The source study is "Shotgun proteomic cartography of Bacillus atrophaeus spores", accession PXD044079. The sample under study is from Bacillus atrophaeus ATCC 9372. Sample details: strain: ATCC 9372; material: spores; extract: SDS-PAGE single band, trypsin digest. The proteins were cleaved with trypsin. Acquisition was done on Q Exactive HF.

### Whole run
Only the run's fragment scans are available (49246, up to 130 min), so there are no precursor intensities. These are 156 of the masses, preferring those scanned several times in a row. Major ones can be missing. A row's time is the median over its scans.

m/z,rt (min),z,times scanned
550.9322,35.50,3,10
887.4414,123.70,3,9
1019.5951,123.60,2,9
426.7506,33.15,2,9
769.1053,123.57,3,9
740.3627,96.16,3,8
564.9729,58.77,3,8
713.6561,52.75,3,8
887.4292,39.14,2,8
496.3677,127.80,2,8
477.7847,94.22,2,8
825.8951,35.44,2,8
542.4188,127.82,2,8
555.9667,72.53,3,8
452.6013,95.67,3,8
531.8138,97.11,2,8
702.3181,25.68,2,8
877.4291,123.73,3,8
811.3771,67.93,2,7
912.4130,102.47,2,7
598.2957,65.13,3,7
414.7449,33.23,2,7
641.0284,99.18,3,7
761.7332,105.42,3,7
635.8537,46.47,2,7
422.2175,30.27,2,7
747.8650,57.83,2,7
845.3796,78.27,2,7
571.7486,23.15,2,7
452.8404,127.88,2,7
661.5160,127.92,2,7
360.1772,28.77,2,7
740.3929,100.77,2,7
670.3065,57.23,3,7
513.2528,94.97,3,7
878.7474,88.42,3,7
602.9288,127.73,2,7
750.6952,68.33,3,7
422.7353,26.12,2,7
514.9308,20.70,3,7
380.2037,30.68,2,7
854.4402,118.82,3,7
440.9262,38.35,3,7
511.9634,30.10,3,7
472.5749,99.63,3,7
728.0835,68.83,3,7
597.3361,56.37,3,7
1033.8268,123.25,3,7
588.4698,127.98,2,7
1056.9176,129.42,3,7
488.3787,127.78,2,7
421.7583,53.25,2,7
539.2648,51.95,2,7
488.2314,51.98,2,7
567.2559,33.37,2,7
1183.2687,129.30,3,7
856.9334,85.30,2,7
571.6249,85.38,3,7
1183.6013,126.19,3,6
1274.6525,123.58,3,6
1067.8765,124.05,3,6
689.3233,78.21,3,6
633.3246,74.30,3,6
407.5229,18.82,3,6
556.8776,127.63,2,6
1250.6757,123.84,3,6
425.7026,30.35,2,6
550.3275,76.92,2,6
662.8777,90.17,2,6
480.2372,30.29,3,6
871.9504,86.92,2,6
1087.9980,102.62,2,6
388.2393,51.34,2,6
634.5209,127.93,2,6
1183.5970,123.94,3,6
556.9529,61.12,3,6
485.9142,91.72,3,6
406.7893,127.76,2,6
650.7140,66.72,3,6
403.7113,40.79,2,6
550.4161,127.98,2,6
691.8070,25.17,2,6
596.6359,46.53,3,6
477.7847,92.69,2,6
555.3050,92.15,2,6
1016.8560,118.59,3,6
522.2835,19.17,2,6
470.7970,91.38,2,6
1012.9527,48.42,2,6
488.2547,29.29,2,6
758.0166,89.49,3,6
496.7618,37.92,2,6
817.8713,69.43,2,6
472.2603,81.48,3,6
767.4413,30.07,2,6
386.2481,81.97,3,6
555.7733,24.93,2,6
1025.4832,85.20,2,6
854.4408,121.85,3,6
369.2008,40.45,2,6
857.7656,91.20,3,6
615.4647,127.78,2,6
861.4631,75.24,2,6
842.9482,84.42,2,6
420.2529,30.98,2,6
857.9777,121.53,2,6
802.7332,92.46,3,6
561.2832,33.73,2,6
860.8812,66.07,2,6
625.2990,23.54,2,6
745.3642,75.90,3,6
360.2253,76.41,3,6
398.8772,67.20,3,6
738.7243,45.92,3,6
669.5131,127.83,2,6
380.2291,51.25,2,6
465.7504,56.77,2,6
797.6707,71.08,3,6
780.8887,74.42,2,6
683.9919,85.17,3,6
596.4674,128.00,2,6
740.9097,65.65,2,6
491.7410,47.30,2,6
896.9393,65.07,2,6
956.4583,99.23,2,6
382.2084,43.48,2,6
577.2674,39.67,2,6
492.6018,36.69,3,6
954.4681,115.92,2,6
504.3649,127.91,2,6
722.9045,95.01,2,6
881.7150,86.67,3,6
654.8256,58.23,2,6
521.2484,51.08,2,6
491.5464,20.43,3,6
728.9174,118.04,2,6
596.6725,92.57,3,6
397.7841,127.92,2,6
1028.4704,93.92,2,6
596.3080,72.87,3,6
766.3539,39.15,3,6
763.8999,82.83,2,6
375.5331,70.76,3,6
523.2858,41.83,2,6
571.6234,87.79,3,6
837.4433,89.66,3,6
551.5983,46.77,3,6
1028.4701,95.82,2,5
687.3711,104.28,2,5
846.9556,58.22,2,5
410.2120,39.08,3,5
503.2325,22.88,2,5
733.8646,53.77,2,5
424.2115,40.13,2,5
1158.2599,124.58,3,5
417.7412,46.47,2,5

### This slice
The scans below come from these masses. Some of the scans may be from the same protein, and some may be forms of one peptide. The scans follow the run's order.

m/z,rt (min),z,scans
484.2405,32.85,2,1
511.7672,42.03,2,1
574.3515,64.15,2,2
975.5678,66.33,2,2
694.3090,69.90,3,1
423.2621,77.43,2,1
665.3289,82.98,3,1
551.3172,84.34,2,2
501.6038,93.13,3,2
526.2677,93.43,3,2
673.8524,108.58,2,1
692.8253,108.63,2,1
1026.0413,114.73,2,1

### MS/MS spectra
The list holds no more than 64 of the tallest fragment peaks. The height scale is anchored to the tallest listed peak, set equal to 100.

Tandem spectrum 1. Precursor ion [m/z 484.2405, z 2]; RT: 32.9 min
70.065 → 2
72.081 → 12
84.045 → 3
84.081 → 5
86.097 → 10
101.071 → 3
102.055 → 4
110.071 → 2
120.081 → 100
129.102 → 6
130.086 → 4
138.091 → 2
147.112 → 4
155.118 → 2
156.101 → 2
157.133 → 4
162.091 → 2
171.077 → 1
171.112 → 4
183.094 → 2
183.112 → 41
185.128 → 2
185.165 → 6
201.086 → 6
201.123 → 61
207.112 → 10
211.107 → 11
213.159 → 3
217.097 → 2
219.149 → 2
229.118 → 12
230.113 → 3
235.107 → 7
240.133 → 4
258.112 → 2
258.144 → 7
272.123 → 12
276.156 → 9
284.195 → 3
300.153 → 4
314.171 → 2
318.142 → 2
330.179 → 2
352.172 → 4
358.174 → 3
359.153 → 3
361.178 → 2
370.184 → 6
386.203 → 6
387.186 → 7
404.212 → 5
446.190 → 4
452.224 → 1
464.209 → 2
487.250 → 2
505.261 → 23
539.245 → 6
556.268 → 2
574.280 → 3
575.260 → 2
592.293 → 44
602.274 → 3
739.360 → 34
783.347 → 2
Top hit: EVFSTQEK
Certainty: 0.99
Source protein: Nitroreductase domain-containing protein (BATR1942_19600, A0ABM5M415)
Annotation:
147.11,y1+
276.16,y2+
404.21,y3+
505.26,y4+
592.29,y5+
739.36,y6+
370.18,y6++
229.12,b2+
129.10,y1-H2O+
130.09,y1-NH3+
258.14,y2-H2O+
386.20,y3-H2O+
387.19,y3-NH3+
487.25,y4-H2O+
574.28,y5-H2O+
575.26,y5-NH3+
361.18,y6-H2O++
211.11,b2-H2O+
358.17,b3-H2O+
102.06,a1+
201.12,a2+
207.11,int. FS-CO
217.10,int. FS-H2O
230.11,int. TQ
235.11,int. FS
359.15,int. TQE
446.19,int. STQE
72.08,imm V
84.05,imm E-H2O
84.08,imm K-NH3
101.07,imm Q
120.08,imm F

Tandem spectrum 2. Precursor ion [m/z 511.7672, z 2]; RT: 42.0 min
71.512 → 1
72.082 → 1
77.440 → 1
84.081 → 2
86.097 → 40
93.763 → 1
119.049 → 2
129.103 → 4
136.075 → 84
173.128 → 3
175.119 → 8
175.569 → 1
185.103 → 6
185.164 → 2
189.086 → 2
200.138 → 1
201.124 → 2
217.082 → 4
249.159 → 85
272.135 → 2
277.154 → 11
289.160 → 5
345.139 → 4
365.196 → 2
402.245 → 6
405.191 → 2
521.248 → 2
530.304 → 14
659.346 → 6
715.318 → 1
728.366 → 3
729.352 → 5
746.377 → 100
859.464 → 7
Top hit: YISEQLNR
Certainty: 0.99
Source protein: Nitroreductase domain-containing protein (BATR1942_19600, A0ABM5M415)
Annotation:
175.12,y1+
289.16,y2+
402.25,y3+
530.30,y4+
659.35,y5+
746.38,y6+
859.46,y7+
277.15,b2+
272.14,y2-NH3+
728.37,y6-H2O+
729.35,y6-NH3+
249.16,a2+
173.13,int. IS-CO
189.09,int. SE-CO
201.12,int. IS
217.08,int. SE
345.14,int. SEQ
86.10,imm L/I
136.08,imm Y

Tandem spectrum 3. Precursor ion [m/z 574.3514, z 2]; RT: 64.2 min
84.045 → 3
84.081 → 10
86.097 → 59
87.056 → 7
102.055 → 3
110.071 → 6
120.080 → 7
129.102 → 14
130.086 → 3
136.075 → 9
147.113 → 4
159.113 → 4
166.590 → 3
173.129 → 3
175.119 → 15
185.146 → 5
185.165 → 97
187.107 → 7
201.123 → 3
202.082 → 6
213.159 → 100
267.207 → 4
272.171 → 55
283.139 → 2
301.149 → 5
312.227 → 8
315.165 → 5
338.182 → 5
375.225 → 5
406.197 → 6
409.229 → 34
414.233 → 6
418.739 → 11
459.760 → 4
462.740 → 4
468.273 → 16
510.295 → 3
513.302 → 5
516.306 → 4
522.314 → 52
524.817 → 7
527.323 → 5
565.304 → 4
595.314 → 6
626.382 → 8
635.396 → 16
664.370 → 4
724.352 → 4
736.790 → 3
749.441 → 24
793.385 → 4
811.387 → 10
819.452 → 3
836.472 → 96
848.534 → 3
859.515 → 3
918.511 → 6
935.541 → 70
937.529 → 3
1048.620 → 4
Top hit: VLVSNILHPR
Certainty: 0.99
Source protein: Nitroreductase domain-containing protein (BATR1942_19600, A0ABM5M415)
Annotation:
175.12,y1+
272.17,y2+
409.23,y3+
522.31,y4+
635.40,y5+
749.44,y6+
375.23,y6++
836.47,y7+
418.74,y7++
935.54,y8+
468.27,y8++
1048.62,y9+
524.82,y9++
213.16,b2+
312.23,b3+
513.30,b5+
626.38,b6+
819.45,y7-NH3+
918.51,y8-NH3+
459.76,y8-NH3++
516.31,y9-NH3++
185.17,a2+
159.11,int. VS-CO
187.11,int. VS
202.08,int. SN
283.14,int. VSN-H2O
301.15,int. VSN
315.17,int. SNI
414.23,int. LVSN
86.10,imm L/I
87.06,imm N
110.07,imm H

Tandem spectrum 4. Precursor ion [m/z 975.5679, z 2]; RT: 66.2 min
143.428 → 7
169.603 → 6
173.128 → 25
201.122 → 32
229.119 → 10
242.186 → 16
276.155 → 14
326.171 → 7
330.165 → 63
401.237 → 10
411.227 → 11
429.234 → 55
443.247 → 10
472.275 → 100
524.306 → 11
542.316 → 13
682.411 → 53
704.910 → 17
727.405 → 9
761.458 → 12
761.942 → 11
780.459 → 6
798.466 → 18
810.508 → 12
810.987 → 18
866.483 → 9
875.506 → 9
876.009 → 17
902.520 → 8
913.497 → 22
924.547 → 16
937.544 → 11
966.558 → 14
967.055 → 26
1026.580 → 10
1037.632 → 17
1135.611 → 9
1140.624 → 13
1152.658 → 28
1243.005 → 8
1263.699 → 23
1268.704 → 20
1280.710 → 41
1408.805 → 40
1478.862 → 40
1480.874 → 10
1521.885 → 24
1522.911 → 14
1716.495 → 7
Top hit: TVEVLKQDLNKPLPVEK
Certainty: 0.99
Source protein: ATP synthase subunit alpha (atpA, A0ABM5M297)
Annotation:
276.16,y2+
472.28,y4+
682.41,y6+
810.51,y7+
924.55,y8+
1037.63,y9+
1152.66,y10+
1280.71,y11+
1408.81,y12+
704.91,y12++
1521.89,y13+
761.46,y13++
810.99,y14++
875.51,y15++
201.12,b2+
330.17,b3+
429.23,b4+
542.32,b5+
798.47,b7+
913.50,b8+
1026.58,b9+
1140.62,b10+
1268.70,b11+
1478.86,b13+
902.52,b16++
1263.70,y11-NH3+
411.23,b4-H2O+
524.31,b5-H2O+
780.46,b7-H2O+
173.13,a2+
401.24,a4+
966.56,precursor-H2O++
967.06,precursor-NH3++
229.12,int. VE
242.19,int. LK
326.17,int. PVE
876.01,y15++ isotope

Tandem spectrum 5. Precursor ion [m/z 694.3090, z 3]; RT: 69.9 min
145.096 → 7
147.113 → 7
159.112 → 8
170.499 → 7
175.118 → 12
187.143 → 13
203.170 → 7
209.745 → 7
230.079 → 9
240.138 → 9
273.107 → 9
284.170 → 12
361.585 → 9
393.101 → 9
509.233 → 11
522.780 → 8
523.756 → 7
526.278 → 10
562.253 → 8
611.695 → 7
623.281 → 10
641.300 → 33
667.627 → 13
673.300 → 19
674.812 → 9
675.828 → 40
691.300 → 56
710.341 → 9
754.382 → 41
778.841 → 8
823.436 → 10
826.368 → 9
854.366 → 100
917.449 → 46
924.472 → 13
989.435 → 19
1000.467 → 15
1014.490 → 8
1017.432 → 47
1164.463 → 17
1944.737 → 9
Top hit: RFEEEYYM[+15.9949]YLDQNHK
Certainty: 0.99
Source protein: ATP synthase subunit alpha (atpA, A0ABM5M297)
Annotation:
147.11,y1+
284.17,y2+
526.28,y4+
641.30,y5+
754.38,y6+
917.45,y7+
562.25,b4+
691.30,b5+
854.37,b6+
1017.43,b7+
1164.46,b8+
623.28,y5-H2O+
673.30,b5-H2O+
826.37,a6+
989.44,a7+

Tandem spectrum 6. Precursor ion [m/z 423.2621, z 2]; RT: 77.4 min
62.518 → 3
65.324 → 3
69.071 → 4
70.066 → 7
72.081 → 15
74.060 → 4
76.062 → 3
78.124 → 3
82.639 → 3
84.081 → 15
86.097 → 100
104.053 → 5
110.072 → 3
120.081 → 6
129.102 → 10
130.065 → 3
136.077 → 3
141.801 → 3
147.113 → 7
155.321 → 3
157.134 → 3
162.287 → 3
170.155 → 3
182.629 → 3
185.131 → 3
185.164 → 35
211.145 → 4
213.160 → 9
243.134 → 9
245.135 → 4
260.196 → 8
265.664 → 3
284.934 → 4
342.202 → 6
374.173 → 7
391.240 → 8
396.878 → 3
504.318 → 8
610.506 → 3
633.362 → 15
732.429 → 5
Top hit: IVELMIK
Certainty: 0.99
Source protein: Nitroreductase domain-containing protein (BATR1942_19600, A0ABM5M415)
Annotation:
147.11,y1+
260.20,y2+
391.24,y3+
504.32,y4+
633.36,y5+
732.43,y6+
213.16,b2+
342.20,b3+
129.10,y1-H2O+
185.16,a2+
243.13,int. EL
374.17,int. ELM
72.08,imm V
84.08,imm K-NH3
86.10,imm L/I
104.05,imm M

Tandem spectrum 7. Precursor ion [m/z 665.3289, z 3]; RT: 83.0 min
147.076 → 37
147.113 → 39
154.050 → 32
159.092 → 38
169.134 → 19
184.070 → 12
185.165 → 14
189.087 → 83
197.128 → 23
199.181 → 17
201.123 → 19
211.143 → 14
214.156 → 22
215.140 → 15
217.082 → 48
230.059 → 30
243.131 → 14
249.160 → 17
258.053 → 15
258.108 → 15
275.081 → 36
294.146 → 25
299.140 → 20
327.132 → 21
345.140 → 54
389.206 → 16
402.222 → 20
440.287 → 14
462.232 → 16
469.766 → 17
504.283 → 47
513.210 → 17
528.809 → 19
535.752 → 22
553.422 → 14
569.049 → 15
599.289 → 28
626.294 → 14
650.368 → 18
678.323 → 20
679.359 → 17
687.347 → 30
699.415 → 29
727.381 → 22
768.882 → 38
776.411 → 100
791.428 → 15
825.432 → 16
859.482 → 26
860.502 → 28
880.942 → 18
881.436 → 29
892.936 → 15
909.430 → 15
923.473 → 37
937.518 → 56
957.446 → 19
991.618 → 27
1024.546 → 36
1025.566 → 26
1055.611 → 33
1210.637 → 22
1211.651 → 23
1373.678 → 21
Top hit: SEQIYYWSPIKHWEK
Certainty: 0.99
Source protein: Nitroreductase domain-containing protein (BATR1942_19600, A0ABM5M415)
Annotation:
147.11,y1+
462.23,y3+
599.29,y4+
727.38,y5+
937.52,y7+
1024.55,y8+
1210.64,y9+
1373.68,y10+
687.35,y10++
768.88,y11++
825.43,y12++
217.08,b2+
345.14,b3+
880.94,y13-NH3++
327.13,b3-H2O+
189.09,a2+
513.21,int. YYW
626.29,int. IYYW
159.09,imm W
881.44,y13-NH3++ isotope

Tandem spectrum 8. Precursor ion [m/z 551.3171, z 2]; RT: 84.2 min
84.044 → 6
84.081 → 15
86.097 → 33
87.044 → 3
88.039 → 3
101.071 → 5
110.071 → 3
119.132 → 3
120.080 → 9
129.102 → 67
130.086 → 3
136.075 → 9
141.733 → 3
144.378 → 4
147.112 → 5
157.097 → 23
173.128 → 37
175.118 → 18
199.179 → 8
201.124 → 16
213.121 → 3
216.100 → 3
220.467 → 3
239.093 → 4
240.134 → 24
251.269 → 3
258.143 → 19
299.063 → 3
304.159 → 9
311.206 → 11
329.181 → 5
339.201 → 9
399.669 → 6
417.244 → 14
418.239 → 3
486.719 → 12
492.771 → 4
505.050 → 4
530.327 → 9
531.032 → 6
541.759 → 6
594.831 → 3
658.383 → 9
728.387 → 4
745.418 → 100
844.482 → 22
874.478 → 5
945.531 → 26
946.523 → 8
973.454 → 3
Top hit: GVTVSQLLER
Certainty: 0.99
Source protein: Nitroreductase domain-containing protein (BATR1942_19600, A0ABM5M415)
Annotation:
175.12,y1+
304.16,y2+
417.24,y3+
530.33,y4+
658.38,y5+
745.42,y6+
844.48,y7+
945.53,y8+
157.10,b2+
258.14,b3+
728.39,y6-NH3+
240.13,b3-H2O+
339.20,b4-H2O+
129.10,a2+
173.13,int. VT-CO
201.12,int. VT
329.18,int. SQL
84.04,imm E-H2O
86.10,imm L/I
101.07,imm Q

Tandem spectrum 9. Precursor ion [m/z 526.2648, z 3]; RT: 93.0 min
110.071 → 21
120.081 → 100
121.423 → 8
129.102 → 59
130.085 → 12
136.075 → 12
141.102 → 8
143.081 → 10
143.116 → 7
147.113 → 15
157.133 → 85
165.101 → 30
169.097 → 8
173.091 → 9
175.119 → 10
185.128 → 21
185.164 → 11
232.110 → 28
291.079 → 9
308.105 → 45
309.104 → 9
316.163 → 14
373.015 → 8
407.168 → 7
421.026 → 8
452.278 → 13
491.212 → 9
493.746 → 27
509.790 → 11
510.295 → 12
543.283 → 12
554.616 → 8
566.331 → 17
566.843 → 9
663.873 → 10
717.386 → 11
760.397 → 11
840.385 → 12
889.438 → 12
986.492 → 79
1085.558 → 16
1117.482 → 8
Top hit: AIFC[+57.0215]VPEHFSIEK
Certainty: 0.99
Source protein: O-acetylserine lyase (BATR1942_11345, A0ABM5LZC8)
Annotation:
147.11,y1+
760.40,y6+
889.44,y7+
986.49,y8+
493.75,y8++
1085.56,y9+
543.28,y9++
185.13,b2+
129.10,y1-H2O+
130.09,y1-NH3+
157.13,a2+
308.11,int. FC[+57.0215]
110.07,imm H
120.08,imm F

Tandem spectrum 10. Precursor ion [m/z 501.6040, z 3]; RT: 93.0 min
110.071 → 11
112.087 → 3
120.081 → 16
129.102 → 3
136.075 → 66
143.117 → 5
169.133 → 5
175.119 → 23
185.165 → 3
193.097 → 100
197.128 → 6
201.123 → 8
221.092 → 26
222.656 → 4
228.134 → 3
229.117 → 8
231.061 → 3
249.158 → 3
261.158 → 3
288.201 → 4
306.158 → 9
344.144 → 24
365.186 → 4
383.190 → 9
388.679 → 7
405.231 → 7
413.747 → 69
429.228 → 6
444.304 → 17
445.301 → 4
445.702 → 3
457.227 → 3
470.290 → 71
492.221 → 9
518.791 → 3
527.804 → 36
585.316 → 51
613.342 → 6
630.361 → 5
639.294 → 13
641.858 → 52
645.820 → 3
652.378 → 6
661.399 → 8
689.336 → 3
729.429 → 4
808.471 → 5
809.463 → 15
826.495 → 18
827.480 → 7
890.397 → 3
Top hit: GYLDDIPVADIRR
Certainty: 0.99
Source protein: ATP synthase subunit alpha (atpA, A0ABM5M297)
Annotation:
175.12,y1+
444.30,y3+
222.66,y3++
630.36,y5+
729.43,y6+
826.50,y7+
413.75,y7++
470.29,y8++
527.80,y9++
585.32,y10++
641.86,y11++
221.09,b2+
613.34,y5-NH3+
808.47,y7-H2O+
809.46,y7-NH3+
405.23,y7-NH3++
193.10,a2+
169.13,int. PV-CO
197.13,int. PV
201.12,int. LD-CO
229.12,int. LD
231.06,int. DD
344.14,int. LDD
383.19,int. PVAD
457.23,int. LDDI
652.38,int. PVADIR
112.09,imm R-NH3
136.08,imm Y

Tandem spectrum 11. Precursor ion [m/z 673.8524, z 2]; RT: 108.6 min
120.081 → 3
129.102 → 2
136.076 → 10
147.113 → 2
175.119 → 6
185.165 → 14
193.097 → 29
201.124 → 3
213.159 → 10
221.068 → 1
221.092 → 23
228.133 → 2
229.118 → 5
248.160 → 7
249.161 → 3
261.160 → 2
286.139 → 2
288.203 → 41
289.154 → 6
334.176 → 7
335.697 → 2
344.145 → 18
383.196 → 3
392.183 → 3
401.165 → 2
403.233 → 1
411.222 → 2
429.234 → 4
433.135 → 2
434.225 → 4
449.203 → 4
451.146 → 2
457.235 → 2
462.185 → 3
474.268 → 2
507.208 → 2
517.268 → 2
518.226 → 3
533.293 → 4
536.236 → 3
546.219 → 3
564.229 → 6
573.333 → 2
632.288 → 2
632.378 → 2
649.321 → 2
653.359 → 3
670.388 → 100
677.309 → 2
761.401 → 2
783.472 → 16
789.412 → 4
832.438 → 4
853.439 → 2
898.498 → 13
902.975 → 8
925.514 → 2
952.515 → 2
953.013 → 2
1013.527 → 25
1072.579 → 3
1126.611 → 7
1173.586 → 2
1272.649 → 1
Relative to scan 10, this peptide measures about 156.10 Da lighter. The peaks in common include that scan's b2+ and y1+. Shifted by that mass, divided by the ion's charge: that scan's y3+ to 288.20 (y2+ here), y5+ to 474.27 (y4+ here), y6+ to 573.33 (y5+ here), y7+ to 670.39 (y6+ here), y7++ to 335.70 (y6++ here).
Top hit: GYLDDIPVADIR
Certainty: 0.99
Source protein: ATP synthase subunit alpha (atpA, A0ABM5M297)
Annotation:
175.12,y1+
288.20,y2+
403.23,y3+
474.27,y4+
573.33,y5+
670.39,y6+
335.70,y6++
783.47,y7+
898.50,y8+
1013.53,y9+
1126.61,y10+
221.09,b2+
334.18,b3+
449.20,b4+
564.23,b5+
677.31,b6+
457.24,y4-NH3+
653.36,y6-NH3+
1272.65,y11-NH3+
546.22,b5-H2O+
193.10,a2+
536.24,a5+
649.32,a6+
201.12,int. LD-CO
229.12,int. LD
286.14,int. VAD
344.15,int. LDD
392.18,int. YLD
507.21,int. YLDD
136.08,imm Y
Likely also present: IVVQAEREFLAEVVGETK [z=3] - y1+ 147.11, b2+ 213.16, y2+ 248.16, y4+ 434.23, y5+ 533.29, y7+ 761.40, y8+ 832.44, b8+ 925.51, b9+ 1072.58

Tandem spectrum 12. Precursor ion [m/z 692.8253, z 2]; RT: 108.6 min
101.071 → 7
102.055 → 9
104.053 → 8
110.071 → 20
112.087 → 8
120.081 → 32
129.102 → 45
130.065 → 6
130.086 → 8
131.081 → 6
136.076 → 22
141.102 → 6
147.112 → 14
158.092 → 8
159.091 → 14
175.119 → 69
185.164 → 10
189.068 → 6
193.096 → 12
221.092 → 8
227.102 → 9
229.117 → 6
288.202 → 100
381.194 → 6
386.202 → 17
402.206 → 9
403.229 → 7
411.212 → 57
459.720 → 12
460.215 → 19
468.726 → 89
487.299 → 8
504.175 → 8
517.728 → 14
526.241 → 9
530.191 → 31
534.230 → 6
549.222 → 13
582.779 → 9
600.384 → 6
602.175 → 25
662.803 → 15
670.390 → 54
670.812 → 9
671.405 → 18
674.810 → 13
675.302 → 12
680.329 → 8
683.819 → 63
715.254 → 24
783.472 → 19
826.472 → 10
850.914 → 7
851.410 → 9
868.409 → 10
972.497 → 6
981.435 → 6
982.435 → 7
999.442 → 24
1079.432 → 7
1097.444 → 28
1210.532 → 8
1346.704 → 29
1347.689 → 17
Relative to scan 11, the neutral mass is about 37.95 Da heavier. The peaks in common include that scan's b2+, y1+, y2+, y3+, y6+ and y7+. Moved by the same mass: that scan's b5+ to 602.18, b6+ to 715.25.
Top hit: GYLDDIPVADIR, carrying a calcium ion in place of two protons (+37.947 Da) at an undetermined site
Certainty: 0.90
Source protein: ATP synthase subunit alpha (atpA, A0ABM5M297)
Annotation:
175.12,y1+
288.20,y2+
403.23,y3+
670.39,y6+
783.47,y7+
468.73,y8++
526.24,y9++
582.78,y10++
221.09,b2+
602.18,b5+
715.25,b6+
1097.44,b10+
1210.53,b11+
158.09,y1-NH3+
386.20,y3-NH3+
459.72,y8-H2O++
460.22,y8-NH3++
517.73,y9-NH3++
1079.43,b10-H2O+
193.10,a2+
683.82,precursor-H2O++
229.12,int. LD
112.09,imm R-NH3
136.08,imm Y

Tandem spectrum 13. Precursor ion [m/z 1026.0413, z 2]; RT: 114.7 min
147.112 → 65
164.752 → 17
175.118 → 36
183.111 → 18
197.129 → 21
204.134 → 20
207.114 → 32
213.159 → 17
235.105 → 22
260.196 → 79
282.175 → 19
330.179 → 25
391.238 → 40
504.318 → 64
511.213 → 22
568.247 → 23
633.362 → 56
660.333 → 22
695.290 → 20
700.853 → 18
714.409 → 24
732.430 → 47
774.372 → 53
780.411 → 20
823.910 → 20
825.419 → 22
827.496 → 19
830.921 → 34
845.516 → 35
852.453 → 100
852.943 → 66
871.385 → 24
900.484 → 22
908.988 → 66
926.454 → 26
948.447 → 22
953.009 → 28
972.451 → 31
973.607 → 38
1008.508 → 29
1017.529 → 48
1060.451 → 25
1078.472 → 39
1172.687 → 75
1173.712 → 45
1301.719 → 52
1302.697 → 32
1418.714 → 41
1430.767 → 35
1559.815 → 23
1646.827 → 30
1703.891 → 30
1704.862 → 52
Against scan 6, this peptide measures about 1205.56 Da heavier. Recurring here: that scan's y1+, y2+, y3+, y4+, y5+ and y6+. Shifted by that mass: that scan's b2+ to 1418.71 (b13+ here).
Top hit: FSLGSEEEAQKIVELMIK
Certainty: 0.99
Source protein: Nitroreductase domain-containing protein (BATR1942_19600, A0ABM5M415)
Annotation:
147.11,y1+
260.20,y2+
391.24,y3+
504.32,y4+
633.36,y5+
732.43,y6+
845.52,y7+
973.61,y8+
1172.69,y10+
1430.77,y12+
1559.82,y13+
780.41,y13++
1703.89,y15+
852.45,y15++
908.99,y16++
235.11,b2+
1078.47,b10+
660.33,b12++
1418.71,b13+
774.37,b14++
830.92,b15++
714.41,y6-H2O+
827.50,y7-H2O+
900.48,y16-NH3++
330.18,b3-H2O+
1060.45,b10-H2O+
700.85,b13-H2O++
207.11,a2+
1017.53,precursor-NH3++
213.16,int. IV

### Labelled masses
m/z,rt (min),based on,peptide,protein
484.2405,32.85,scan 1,EVFSTQEK,Nitroreductase domain-containing protein (A0ABM5M415)
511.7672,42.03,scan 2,YISEQLNR,Nitroreductase domain-containing protein (A0ABM5M415)
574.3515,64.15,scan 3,VLVSNILHPR,Nitroreductase domain-containing protein (A0ABM5M415)
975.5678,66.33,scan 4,TVEVLKQDLNKPLPVEK,atpA
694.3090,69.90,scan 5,RFEEEYYM[+15.9949]YLDQNHK,atpA
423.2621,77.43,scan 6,IVELMIK,Nitroreductase domain-containing protein (A0ABM5M415)
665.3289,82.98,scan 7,SEQIYYWSPIKHWEK,Nitroreductase domain-containing protein (A0ABM5M415)
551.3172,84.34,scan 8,GVTVSQLLER,Nitroreductase domain-containing protein (A0ABM5M415)
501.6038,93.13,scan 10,GYLDDIPVADIRR,atpA
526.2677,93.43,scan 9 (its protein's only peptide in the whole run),AIFC[+57.0215]VPEHFSIEK,O-acetylserine lyase (A0ABM5LZC8) (rests on one peptide)
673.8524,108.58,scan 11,GYLDDIPVADIR,atpA
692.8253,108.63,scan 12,"GYLDDIPVADIR, carrying a calcium ion in place of two protons (+37.947 Da) at an undetermined site",atpA
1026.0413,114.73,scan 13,FSLGSEEEAQKIVELMIK,Nitroreductase domain-containing protein (A0ABM5M415)

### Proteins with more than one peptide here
- Scans 1, 2, 3, 6, 7, 8 and 13: 7 peptides of Nitroreductase domain-containing protein (BATR1942_19600, A0ABM5M415). These scans cover residues 2-16, 46-73, 76-93 and 113-120 of its 325 residues.
- Scans 4, 5, 10, 11 and 12: 4 peptides of ATP synthase subunit alpha (atpA, A0ABM5M297). These scans cover residues 416-432 and 443-469 of its 502 residues.